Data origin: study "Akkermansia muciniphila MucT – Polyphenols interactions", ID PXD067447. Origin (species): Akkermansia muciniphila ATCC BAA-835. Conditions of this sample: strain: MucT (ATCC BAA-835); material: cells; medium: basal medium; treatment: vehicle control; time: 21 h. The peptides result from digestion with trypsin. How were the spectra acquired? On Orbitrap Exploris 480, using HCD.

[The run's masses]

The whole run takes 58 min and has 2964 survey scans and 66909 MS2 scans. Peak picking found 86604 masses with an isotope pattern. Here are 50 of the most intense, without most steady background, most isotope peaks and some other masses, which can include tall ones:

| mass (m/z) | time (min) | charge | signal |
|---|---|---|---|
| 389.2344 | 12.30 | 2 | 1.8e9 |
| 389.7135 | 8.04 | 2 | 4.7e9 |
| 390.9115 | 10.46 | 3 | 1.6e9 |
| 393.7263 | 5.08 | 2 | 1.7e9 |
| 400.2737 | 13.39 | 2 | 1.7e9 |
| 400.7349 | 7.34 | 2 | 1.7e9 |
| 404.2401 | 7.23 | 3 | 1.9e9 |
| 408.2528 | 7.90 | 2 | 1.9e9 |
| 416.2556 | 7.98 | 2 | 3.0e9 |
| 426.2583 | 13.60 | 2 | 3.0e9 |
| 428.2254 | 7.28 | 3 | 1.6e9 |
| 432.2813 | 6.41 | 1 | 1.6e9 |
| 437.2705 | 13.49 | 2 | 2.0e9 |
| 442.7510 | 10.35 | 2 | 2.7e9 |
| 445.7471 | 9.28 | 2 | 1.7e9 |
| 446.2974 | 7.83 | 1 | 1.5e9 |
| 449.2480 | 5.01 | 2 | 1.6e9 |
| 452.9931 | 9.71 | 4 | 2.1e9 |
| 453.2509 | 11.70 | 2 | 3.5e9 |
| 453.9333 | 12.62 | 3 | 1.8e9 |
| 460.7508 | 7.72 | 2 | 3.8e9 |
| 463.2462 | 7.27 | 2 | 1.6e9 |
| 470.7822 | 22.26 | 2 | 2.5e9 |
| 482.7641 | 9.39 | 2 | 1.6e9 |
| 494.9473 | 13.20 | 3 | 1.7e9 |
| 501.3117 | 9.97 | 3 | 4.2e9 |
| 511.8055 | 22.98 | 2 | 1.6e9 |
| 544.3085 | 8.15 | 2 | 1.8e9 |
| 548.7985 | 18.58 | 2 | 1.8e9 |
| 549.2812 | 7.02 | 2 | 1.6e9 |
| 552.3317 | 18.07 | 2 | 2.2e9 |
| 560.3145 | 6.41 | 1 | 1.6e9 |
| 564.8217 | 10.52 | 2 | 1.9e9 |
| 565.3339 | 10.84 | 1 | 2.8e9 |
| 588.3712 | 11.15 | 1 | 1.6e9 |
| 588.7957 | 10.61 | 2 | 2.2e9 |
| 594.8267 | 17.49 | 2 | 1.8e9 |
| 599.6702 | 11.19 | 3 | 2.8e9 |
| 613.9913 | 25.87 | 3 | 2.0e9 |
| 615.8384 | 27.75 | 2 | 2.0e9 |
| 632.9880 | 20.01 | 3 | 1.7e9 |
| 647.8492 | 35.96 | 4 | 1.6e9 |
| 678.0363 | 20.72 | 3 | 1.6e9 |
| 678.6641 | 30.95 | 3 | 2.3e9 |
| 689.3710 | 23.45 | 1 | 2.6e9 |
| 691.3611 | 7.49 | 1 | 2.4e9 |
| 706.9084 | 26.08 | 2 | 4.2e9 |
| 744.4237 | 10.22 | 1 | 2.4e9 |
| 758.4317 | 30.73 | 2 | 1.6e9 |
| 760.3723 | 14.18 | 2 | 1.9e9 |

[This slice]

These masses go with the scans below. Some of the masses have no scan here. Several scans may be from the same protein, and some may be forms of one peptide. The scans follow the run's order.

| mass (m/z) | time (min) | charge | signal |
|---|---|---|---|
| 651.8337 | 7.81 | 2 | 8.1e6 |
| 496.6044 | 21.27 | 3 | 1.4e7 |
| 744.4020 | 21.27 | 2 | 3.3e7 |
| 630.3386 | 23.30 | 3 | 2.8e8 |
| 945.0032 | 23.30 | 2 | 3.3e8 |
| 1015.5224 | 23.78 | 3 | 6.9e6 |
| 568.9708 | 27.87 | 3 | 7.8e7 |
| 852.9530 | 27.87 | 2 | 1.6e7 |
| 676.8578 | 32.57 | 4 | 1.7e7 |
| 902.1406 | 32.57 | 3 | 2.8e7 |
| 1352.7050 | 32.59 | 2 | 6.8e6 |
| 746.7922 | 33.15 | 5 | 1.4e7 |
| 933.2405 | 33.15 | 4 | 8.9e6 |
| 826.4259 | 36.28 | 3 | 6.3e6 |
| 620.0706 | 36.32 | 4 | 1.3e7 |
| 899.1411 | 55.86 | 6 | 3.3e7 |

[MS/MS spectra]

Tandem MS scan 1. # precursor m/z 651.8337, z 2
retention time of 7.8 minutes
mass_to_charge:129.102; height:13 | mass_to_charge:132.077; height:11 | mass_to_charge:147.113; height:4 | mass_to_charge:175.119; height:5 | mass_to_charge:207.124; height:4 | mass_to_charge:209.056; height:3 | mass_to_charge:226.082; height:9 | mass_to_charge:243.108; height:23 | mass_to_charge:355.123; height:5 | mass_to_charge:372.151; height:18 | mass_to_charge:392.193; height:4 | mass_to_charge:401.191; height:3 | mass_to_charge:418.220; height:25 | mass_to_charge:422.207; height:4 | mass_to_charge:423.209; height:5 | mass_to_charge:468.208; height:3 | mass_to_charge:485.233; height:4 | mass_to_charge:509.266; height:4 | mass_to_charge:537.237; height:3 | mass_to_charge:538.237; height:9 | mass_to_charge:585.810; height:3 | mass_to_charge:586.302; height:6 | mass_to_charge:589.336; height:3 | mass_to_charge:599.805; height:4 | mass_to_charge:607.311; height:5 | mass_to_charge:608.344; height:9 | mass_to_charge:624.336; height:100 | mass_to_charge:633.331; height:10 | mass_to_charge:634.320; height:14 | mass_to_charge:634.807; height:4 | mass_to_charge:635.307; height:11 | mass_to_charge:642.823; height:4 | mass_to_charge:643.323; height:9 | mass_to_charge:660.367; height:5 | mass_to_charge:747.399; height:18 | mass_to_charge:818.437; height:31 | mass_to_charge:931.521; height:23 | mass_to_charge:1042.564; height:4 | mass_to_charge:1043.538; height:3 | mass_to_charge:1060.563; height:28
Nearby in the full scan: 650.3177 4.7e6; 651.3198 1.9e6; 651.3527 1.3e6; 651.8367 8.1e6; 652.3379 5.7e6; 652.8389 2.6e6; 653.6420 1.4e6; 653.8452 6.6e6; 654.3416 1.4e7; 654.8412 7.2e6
Fragment matches: y1 +K = 147.113 | y5 = 589.336 | y6 +A = 660.367 | y7 +S = 747.399 | y8 +A = 818.437 | y9 +L = 931.521 | y10 +E = 1060.563 | b2 +NQ = 243.108 | b3 +E = 372.151 | b4 +L = 485.233 | y1-H2O = 129.102 | y10-NH3 = 1043.538 | y11-H2O 2+ = 585.810 | y11-NH3 2+ = 586.302 | b2-NH3 = 226.082 | b3-NH3 = 355.123 | b4-NH3 = 468.208 | p-NH3 2+ = 643.323
Top candidate: NQELASANEAKK [0.99]

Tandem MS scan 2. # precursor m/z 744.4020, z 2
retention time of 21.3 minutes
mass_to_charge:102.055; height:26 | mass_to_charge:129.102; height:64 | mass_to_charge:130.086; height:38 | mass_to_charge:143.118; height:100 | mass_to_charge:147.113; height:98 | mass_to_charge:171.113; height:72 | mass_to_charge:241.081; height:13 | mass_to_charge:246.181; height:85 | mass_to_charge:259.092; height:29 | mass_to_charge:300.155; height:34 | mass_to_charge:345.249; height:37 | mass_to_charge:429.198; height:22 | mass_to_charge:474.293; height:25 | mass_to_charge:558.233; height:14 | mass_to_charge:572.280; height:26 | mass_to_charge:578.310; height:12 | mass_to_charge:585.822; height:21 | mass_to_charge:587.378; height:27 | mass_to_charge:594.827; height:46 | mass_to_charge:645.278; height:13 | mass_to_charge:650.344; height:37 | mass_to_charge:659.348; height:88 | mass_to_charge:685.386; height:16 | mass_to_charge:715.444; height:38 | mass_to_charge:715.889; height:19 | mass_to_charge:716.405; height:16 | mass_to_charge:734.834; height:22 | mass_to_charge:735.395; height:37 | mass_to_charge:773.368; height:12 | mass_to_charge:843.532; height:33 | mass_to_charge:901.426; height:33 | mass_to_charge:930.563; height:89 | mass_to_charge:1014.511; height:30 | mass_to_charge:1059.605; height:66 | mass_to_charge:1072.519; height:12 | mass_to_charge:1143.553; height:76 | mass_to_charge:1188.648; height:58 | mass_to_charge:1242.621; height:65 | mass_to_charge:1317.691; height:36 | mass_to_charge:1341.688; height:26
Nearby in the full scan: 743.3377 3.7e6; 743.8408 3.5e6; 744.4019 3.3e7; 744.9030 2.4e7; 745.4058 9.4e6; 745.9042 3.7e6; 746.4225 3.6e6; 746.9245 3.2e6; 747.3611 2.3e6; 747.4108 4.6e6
Fragment matches: y1 +K = 147.113 | y2 +V = 246.181 | y3 +V = 345.249 | y4 +E = 474.293 | y5 +L = 587.378 | y7 +KQ = 843.532 | y8 +S = 930.563 | y9 +E = 1059.605 | y10 +E = 1188.648 | y10 2+ = 594.827 | y11 +E = 1317.691 | y11 2+ = 659.348 | y12 2+ +L = 715.889 | b2 +GL = 171.113 | b3 +E = 300.155 | b4 +E = 429.198 | b6 +ES = 645.278 | b7 +K = 773.368 | b8 +Q = 901.426 | b9 +L = 1014.511 | b10 +E = 1143.553 | b10 2+ = 572.280 | b11 +V = 1242.621 | b12 +V = 1341.688 | y1-H2O = 129.102 | y1-NH3 = 130.086 | y10-H2O 2+ = 585.822 | y11-H2O 2+ = 650.344 | a2 = 143.118 | p-H2O 2+ = 735.395 | internal EE-H2O = 241.081 | internal EE = 259.092 | imm E = 102.055
Top candidate: GLEEESKQLEVVK [0.99]

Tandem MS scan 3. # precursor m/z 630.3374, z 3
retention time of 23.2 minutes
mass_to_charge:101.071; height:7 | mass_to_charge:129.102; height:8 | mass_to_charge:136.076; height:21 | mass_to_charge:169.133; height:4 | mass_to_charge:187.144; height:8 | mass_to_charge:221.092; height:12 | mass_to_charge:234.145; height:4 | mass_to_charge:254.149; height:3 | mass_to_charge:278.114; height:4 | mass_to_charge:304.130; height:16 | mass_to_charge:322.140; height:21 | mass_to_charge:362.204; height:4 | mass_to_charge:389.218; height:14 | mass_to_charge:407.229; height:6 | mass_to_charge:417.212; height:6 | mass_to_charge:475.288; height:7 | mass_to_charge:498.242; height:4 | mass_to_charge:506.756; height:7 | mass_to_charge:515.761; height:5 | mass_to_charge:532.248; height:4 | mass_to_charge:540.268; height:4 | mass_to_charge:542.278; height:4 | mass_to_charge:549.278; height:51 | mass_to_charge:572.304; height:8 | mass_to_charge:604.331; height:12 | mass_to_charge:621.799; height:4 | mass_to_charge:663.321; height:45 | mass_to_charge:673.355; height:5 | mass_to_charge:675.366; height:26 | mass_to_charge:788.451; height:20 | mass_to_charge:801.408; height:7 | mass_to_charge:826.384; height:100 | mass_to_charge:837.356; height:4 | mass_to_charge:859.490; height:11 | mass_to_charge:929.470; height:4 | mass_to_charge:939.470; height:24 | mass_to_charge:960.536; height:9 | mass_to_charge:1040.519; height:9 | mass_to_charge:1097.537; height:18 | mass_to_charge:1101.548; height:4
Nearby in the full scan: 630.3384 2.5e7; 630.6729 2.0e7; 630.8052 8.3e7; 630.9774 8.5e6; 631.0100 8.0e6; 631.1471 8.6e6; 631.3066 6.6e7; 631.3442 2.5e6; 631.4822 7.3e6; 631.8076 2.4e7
Fragment matches: y2 +SK = 234.145 | y3 +Q = 362.204 | y4 +L = 475.288 | y5 +E = 604.331 | y6 +A = 675.366 | y7 +L = 788.451 | y8 +A = 859.490 | y9 +T = 960.536 | b5 = 572.304 | b6 +T = 673.355 | b7 +Q = 801.408 | b8 +Q = 929.470 | b9 2+ +T = 515.761 | b10 +A = 1101.548 | y1-H2O = 129.102 | b9-H2O 2+ = 506.756 | b10-H2O 2+ = 542.278 | imm Q = 101.071
Top candidate: KSDLQTQQTALAELQSK [0.99]
Apparently also in the isolation window: YGTIYNPYNR, charge 2, m/z 630.81; its peaks: b2 = 221.092 | b3 = 322.140 | y4 = 549.278 | y5 = 663.321 | y6 = 826.384 | y7 = 939.470 | y8 = 1040.519 | y9 = 1097.537

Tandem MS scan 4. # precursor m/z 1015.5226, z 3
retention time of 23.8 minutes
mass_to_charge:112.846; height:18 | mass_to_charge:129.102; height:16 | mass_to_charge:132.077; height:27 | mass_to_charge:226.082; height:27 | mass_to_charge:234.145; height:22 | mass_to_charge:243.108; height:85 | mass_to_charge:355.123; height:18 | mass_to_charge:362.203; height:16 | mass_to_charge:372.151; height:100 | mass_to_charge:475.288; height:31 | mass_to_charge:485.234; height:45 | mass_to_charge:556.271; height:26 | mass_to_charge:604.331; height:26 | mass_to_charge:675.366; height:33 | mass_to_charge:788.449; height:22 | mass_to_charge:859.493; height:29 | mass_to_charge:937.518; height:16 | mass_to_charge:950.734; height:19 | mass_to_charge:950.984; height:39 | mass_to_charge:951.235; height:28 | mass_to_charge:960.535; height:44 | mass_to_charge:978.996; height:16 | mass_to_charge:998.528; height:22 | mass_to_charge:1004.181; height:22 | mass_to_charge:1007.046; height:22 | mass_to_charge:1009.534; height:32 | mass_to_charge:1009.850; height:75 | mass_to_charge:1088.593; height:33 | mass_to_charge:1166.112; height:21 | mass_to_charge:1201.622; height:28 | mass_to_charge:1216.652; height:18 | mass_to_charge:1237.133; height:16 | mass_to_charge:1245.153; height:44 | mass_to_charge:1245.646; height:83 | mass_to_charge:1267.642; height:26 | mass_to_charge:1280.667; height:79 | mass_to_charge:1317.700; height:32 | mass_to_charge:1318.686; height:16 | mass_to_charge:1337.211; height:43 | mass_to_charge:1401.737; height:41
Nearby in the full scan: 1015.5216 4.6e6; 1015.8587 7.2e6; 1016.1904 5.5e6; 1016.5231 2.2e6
Compared with scan 3, the neutral mass is about 1155.56 Da heavier. The peaks in common include that scan's y2, y3, y4, y5, y6, y7, y8 and y9.
Fragment matches: y2 +SK = 234.145 | y3 +Q = 362.203 | y4 +L = 475.288 | y5 +E = 604.331 | y6 +A = 675.366 | y7 +L = 788.449 | y8 +A = 859.493 | y9 +T = 960.535 | y10 +Q = 1088.593 | y11 +Q = 1216.652 | y12 +T = 1317.700 | y21 2+ = 1166.112 | y22 2+ +A = 1201.622 | y23 2+ +S = 1245.153 | y24 2+ +A = 1280.667 | y25 2+ +L = 1337.211 | y26 2+ +E = 1401.737 | b2 +NQ = 243.108 | b3 +E = 372.151 | b4 +L = 485.234 | b5 +A = 556.271 | y1-H2O = 129.102 | b2-NH3 = 226.082 | b3-NH3 = 355.123 | p-NH3 3+ = 1009.850 | y23 2+ isotope = 1245.646
Top candidate: NQELASANEAKKSDLQTQQTALAELQSK [0.99]

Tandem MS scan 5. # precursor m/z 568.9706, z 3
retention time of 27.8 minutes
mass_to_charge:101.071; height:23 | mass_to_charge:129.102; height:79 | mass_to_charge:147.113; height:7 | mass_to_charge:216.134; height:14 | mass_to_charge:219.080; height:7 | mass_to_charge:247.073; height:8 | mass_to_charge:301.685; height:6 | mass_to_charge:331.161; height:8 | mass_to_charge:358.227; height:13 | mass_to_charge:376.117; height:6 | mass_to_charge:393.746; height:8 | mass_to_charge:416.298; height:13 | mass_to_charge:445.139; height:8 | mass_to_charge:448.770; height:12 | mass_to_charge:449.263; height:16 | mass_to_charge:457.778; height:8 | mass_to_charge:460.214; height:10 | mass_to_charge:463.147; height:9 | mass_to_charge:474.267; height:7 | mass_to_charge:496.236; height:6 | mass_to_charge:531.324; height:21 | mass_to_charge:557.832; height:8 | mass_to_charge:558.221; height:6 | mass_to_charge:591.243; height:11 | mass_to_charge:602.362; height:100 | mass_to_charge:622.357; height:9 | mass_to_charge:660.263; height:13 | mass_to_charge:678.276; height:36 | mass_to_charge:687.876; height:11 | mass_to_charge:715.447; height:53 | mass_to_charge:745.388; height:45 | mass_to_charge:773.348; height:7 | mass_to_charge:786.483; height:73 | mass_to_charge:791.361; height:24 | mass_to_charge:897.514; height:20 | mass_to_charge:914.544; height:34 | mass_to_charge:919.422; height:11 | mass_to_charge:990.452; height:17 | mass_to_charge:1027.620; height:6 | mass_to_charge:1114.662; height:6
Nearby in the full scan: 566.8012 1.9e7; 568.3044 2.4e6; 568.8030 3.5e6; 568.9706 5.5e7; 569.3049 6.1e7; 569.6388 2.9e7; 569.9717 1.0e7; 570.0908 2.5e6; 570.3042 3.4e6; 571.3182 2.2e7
Fragment matches: y1 +K = 147.113 | y3 +RI = 416.298 | y4 +D = 531.324 | y5 +A = 602.362 | y5 2+ = 301.685 | y6 +I = 715.447 | y6 2+ = 358.227 | y7 +A = 786.483 | y7 2+ = 393.746 | y8 +Q = 914.544 | y8 2+ = 457.778 | y9 +I = 1027.620 | y10 +S = 1114.662 | y10 2+ = 557.832 | y11 2+ +E = 622.357 | y12 2+ +M = 687.876 | y13 2+ +D = 745.388 | b2 +SK = 216.134 | b3 +D = 331.161 | b5 +ME = 591.243 | b6 +S = 678.276 | b7 +I = 791.361 | b8 +Q = 919.422 | b8 2+ = 460.214 | b9 +A = 990.452 | y1-H2O = 129.102 | y8-NH3 = 897.514 | y8-H2O 2+ = 448.770 | y8-NH3 2+ = 449.263 | b6-H2O = 660.263 | b7-H2O = 773.348 | internal DM-CO = 219.080 | internal DM = 247.073 | internal DME = 376.117 | internal DMES = 463.147 | imm Q = 101.071
Top candidate: SKDMESIQAIADRIK [0.99]

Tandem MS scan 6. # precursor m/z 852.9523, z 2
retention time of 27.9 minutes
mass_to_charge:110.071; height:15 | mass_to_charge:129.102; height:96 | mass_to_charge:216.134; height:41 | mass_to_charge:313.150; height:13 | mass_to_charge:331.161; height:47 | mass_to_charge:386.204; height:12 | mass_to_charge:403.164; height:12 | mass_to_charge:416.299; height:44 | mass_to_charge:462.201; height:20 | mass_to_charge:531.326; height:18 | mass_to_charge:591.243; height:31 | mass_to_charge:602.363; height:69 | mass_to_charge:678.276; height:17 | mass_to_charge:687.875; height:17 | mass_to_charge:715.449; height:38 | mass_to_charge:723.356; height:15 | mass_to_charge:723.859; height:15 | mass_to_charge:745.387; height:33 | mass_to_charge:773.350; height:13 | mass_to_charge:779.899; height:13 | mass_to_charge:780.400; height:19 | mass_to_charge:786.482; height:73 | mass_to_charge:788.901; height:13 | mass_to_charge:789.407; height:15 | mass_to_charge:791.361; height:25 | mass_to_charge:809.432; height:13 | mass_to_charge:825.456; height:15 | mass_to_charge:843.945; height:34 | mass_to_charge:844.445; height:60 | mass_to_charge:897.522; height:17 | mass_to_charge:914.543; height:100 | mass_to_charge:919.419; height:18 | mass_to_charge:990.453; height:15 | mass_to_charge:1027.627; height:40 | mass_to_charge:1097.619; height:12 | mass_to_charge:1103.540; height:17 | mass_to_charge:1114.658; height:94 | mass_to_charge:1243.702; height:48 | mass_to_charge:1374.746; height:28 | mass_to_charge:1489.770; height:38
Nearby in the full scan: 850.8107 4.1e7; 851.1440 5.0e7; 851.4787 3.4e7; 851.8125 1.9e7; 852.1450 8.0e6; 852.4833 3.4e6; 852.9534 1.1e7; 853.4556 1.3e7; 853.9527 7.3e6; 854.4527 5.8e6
The same neutral mass as scan 5, at another charge and at about the same time. The peaks in common include scan 5's y5, y6, y7, y8, y9, y10, y12 2+ and y13 2+.
Fragment matches: y3 +RIK = 416.299 | y4 +D = 531.326 | y5 +A = 602.363 | y6 +I = 715.449 | y7 +A = 786.482 | y8 +Q = 914.543 | y9 +I = 1027.627 | y10 +S = 1114.658 | y11 +E = 1243.702 | y12 +M = 1374.746 | y12 2+ = 687.875 | y13 +D = 1489.770 | y13 2+ = 745.387 | y14 2+ +K = 809.432 | b2 +SK = 216.134 | b3 +D = 331.161 | b4 +M = 462.201 | b5 +E = 591.243 | b6 +S = 678.276 | b7 +I = 791.361 | b8 +Q = 919.419 | b9 +A = 990.453 | b10 +I = 1103.540 | b13 2+ +ADR = 723.356 | b14 2+ +I = 779.899 | y1-H2O = 129.102 | y8-NH3 = 897.522 | b3-H2O = 313.150 | b7-H2O = 773.350 | p-H2O 2+ = 843.945 | p-NH3 2+ = 844.445 | b13 2+ isotope = 723.859 | b14 2+ isotope = 780.400
Top candidate: SKDMESIQAIADRIK [0.99]

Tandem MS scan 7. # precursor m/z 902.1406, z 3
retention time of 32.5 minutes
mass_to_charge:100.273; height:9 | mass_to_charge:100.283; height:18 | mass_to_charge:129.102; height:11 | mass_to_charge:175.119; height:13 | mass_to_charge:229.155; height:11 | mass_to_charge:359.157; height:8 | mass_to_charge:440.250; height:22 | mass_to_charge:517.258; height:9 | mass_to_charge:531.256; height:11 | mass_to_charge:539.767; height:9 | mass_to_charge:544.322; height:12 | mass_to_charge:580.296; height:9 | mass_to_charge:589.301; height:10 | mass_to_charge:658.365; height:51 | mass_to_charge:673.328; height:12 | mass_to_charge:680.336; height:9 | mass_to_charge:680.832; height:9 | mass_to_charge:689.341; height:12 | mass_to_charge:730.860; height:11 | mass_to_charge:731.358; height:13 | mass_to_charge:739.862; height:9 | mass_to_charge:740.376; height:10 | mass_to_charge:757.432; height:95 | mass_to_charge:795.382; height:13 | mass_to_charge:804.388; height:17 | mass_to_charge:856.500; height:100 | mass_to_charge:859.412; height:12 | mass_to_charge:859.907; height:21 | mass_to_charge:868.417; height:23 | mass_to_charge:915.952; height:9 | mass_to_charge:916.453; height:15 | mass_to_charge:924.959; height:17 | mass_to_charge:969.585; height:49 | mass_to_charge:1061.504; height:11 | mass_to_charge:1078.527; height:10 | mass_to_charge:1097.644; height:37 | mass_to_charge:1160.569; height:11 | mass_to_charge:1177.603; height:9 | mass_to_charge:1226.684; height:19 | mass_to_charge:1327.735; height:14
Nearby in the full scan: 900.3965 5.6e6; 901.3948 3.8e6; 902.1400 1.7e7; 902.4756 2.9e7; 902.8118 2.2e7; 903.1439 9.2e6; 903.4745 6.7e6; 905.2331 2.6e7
Fragment matches: y1 +R = 175.119 | y5 = 544.322 | y6 +N = 658.365 | y7 +V = 757.432 | y8 +V = 856.500 | y9 +L = 969.585 | y10 +Q = 1097.644 | y11 +E = 1226.684 | y12 +T = 1327.735 | b10 = 1078.527 | b10 2+ = 539.767 | b11 +V = 1177.603 | b11 2+ = 589.301 | b13 2+ +AE = 689.341 | b14 2+ +T = 739.862 | b15 2+ +E = 804.388 | b16 2+ +Q = 868.417 | b17 2+ +L = 924.959 | b10-NH3 = 1061.504 | b10-NH3 2+ = 531.256 | b11-NH3 = 1160.569 | b11-H2O 2+ = 580.296 | b13-H2O 2+ = 680.336 | b13-NH3 2+ = 680.832 | b14-H2O 2+ = 730.860 | b14-NH3 2+ = 731.358 | b15-H2O 2+ = 795.382 | b16-H2O 2+ = 859.412 | b16-NH3 2+ = 859.907 | b17-H2O 2+ = 915.952 | b17-NH3 2+ = 916.453 | internal TEQ = 359.157
Top candidate: QAEQGKHDAIVAETEQLVVNNAALR [0.90]

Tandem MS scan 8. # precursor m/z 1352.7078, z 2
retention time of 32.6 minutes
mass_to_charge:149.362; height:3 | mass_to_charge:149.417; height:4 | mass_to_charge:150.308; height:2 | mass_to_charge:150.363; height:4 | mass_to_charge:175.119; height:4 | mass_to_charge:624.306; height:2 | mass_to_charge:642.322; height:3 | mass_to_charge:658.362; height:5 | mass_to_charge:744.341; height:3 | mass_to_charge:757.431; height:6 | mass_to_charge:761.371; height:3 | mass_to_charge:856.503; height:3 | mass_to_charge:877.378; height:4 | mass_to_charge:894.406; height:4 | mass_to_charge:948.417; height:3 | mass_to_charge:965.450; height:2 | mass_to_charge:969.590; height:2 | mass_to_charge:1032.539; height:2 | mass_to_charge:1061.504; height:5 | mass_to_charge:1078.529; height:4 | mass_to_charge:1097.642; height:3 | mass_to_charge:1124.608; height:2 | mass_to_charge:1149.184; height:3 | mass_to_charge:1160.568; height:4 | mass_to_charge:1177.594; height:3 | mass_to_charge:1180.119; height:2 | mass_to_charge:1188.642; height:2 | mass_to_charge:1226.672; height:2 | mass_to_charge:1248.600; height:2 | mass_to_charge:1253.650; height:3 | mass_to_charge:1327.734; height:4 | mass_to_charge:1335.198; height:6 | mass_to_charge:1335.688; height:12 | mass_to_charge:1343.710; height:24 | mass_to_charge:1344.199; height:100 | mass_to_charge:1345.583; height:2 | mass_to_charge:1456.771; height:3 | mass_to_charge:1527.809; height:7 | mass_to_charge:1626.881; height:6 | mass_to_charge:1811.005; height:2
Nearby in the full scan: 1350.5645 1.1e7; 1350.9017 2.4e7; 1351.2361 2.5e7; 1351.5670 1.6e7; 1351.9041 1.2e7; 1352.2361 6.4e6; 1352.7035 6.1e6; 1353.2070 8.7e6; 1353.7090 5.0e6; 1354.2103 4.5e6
The same neutral mass as scan 7, in a different charge state and at about the same time. Shared peaks include scan 7's b11, y1, y6, y7, y8, y9, y10 and y12.
Fragment matches: y1 +R = 175.119 | y6 = 658.362 | y7 +V = 757.431 | y8 +V = 856.503 | y9 +L = 969.590 | y10 +Q = 1097.642 | y12 +TE = 1327.734 | y13 +E = 1456.771 | y14 +A = 1527.809 | y15 +V = 1626.881 | y17 +AI = 1811.005 | y21 2+ = 1124.608 | y22 2+ +Q = 1188.642 | b6 = 642.322 | b8 +HD = 894.406 | b9 +A = 965.450 | b10 +I = 1078.529 | b11 +V = 1177.594 | y22-NH3 2+ = 1180.119 | b6-H2O = 624.306 | b7-H2O = 761.371 | b8-NH3 = 877.378 | b9-NH3 = 948.417 | b10-NH3 = 1061.504 | b11-NH3 = 1160.568 | p-H2O 2+ = 1343.710 | p-NH3 2+ = 1344.199
Top candidate: QAEQGKHDAIVAETEQLVVNNAALR [0.99]

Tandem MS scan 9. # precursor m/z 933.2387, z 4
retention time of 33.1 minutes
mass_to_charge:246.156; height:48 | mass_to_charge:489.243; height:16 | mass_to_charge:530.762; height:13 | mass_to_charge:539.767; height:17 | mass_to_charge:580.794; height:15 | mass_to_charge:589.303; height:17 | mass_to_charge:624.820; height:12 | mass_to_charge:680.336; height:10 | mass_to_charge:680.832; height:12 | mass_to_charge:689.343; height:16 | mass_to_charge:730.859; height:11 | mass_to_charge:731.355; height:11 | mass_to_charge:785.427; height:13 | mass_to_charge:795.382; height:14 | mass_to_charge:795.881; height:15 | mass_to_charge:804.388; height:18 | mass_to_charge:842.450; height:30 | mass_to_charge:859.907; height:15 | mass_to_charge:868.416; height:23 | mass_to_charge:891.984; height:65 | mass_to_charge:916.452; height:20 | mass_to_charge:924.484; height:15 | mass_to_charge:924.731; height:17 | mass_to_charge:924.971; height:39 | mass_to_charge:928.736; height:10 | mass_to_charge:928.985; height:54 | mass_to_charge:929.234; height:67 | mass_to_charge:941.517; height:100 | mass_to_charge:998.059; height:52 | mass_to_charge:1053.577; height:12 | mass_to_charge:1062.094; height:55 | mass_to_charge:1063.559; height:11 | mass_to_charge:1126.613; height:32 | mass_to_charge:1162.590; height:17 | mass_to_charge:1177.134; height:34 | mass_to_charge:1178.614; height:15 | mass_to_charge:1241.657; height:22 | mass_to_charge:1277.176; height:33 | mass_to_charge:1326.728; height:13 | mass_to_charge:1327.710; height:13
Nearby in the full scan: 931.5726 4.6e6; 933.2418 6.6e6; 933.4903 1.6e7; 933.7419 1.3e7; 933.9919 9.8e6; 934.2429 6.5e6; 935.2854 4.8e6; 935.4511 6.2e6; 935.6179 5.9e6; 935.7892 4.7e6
Relative to scan 7, this peptide measures about 1025.53 Da heavier. Shared peaks include that scan's b10 2+, b11 2+, b13 2+, b15 2+ and b16 2+.
Fragment matches: y2 +AR = 246.156 | y4 +QD = 489.243 | y14 2+ = 785.427 | y15 2+ +N = 842.450 | y16 2+ +V = 891.984 | y17 2+ +V = 941.517 | y18 2+ +L = 998.059 | y19 2+ +Q = 1062.094 | y20 2+ +E = 1126.613 | y21 2+ +T = 1177.134 | y22 2+ +E = 1241.657 | y23 2+ +A = 1277.176 | b10 2+ = 539.767 | b11 2+ +V = 589.303 | b12 2+ +A = 624.820 | b13 2+ +E = 689.343 | b15 2+ +TE = 804.388 | b16 2+ +Q = 868.416 | y19-NH3 2+ = 1053.577 | b10-H2O 2+ = 530.762 | b11-NH3 2+ = 580.794 | b13-H2O 2+ = 680.336 | b13-NH3 2+ = 680.832 | b14-H2O 2+ = 730.859 | b14-NH3 2+ = 731.355 | b15-H2O 2+ = 795.382 | b15-NH3 2+ = 795.881 | b16-NH3 2+ = 859.907 | b17-NH3 2+ = 916.452 | p-H2O 4+ = 928.736 | p-NH3 4+ = 928.985 | p-NH3 4+ isotope = 929.234
Top candidate: QAEQGKHDAIVAETEQLVVNNAALRQLKADQDAR [0.90]

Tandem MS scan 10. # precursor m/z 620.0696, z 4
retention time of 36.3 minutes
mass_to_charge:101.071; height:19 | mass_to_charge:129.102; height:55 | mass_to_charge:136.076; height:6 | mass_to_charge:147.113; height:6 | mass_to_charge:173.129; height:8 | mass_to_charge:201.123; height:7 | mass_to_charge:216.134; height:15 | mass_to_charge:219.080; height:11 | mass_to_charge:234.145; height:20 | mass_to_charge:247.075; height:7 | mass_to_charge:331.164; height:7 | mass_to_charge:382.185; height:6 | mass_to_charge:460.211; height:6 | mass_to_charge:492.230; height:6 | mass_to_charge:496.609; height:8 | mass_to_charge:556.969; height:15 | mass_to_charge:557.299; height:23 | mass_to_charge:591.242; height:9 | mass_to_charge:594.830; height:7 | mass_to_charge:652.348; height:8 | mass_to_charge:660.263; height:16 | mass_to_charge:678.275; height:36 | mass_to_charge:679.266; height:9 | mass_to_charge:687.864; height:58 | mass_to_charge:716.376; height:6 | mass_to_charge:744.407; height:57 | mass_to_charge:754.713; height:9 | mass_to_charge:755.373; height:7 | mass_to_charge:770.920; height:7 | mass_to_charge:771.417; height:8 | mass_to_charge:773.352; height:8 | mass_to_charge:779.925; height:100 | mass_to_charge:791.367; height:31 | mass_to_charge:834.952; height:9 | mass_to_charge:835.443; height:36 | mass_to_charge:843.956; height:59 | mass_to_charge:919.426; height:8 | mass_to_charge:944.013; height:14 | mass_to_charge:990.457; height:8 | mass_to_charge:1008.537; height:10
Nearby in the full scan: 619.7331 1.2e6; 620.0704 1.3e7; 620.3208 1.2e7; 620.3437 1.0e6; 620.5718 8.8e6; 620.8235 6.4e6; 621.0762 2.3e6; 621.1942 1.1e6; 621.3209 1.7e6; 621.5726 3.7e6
Against scan 6, this peptide measures about 772.36 Da heavier. The peaks in common include scan 6's b2, b3, b5, b6, b7, b8 and b9.
Fragment matches: y1 +K = 147.113 | y2 +S = 234.145 | y4 +EE = 492.230 | y10 2+ = 594.830 | y11 2+ +D = 652.348 | y12 2+ +A = 687.864 | y13 2+ +I = 744.407 | y13 3+ = 496.609 | y14 2+ +A = 779.925 | y17 2+ +SIQ = 944.013 | y18 2+ +E = 1008.537 | y19 3+ +M = 716.376 | y20 3+ +D = 754.713 | b2 +SK = 216.134 | b3 +D = 331.164 | b5 +ME = 591.242 | b6 +S = 678.275 | b7 +I = 791.367 | b8 +Q = 919.426 | b8 2+ = 460.211 | b9 +A = 990.457 | b15 2+ = 843.956 | y1-H2O = 129.102 | y14-H2O 2+ = 770.920 | y14-NH3 2+ = 771.417 | b6-H2O = 660.263 | b7-H2O = 773.352 | b15-H2O 2+ = 834.952 | b15-NH3 2+ = 835.443 | internal SI-CO = 173.129 | internal SI = 201.123 | internal DM-CO = 219.080 | internal DM = 247.075 | imm Q = 101.071
Top candidate: SKDMESIQAIADRIKGLEEESK [0.99]

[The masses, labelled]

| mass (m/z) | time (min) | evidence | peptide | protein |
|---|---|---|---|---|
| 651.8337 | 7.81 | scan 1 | NQELASANEAKK | Uncharacterized protein (B2URG9) |
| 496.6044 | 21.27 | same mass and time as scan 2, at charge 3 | GLEEESKQLEVVK | Uncharacterized protein (B2URG9) |
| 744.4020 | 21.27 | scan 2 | GLEEESKQLEVVK | Uncharacterized protein (B2URG9) |
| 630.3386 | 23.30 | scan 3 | KSDLQTQQTALAELQSK | Uncharacterized protein (B2URG9) |
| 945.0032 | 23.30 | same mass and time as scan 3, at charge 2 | KSDLQTQQTALAELQSK | Uncharacterized protein (B2URG9) |
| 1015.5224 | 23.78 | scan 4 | NQELASANEAKKSDLQTQQTALAELQSK | Uncharacterized protein (B2URG9) |
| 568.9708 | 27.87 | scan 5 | SKDMESIQAIADRIK | Uncharacterized protein (B2URG9) |
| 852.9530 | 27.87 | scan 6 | SKDMESIQAIADRIK | Uncharacterized protein (B2URG9) |
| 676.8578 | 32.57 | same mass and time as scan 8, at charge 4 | QAEQGKHDAIVAETEQLVVNNAALR | Uncharacterized protein (B2URG9) |
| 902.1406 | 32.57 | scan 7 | QAEQGKHDAIVAETEQLVVNNAALR | Uncharacterized protein (B2URG9) |
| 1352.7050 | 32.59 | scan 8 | QAEQGKHDAIVAETEQLVVNNAALR | Uncharacterized protein (B2URG9) |
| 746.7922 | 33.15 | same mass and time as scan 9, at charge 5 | QAEQGKHDAIVAETEQLVVNNAALRQLKADQDAR | Uncharacterized protein (B2URG9) |
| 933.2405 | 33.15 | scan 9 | QAEQGKHDAIVAETEQLVVNNAALRQLKADQDAR | Uncharacterized protein (B2URG9) |
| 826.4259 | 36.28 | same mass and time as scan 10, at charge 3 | SKDMESIQAIADRIKGLEEESK | Uncharacterized protein (B2URG9) |
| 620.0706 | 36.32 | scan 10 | SKDMESIQAIADRIKGLEEESK | Uncharacterized protein (B2URG9) |
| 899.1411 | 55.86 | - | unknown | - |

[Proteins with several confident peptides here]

- Scans 1, 2, 3, 4, 5, 6, 7, 8, 9 and 10: 8 peptides of Uncharacterized protein (Amuc_1229, B2URG9). These scans cover residues 84-173 of its 258 residues.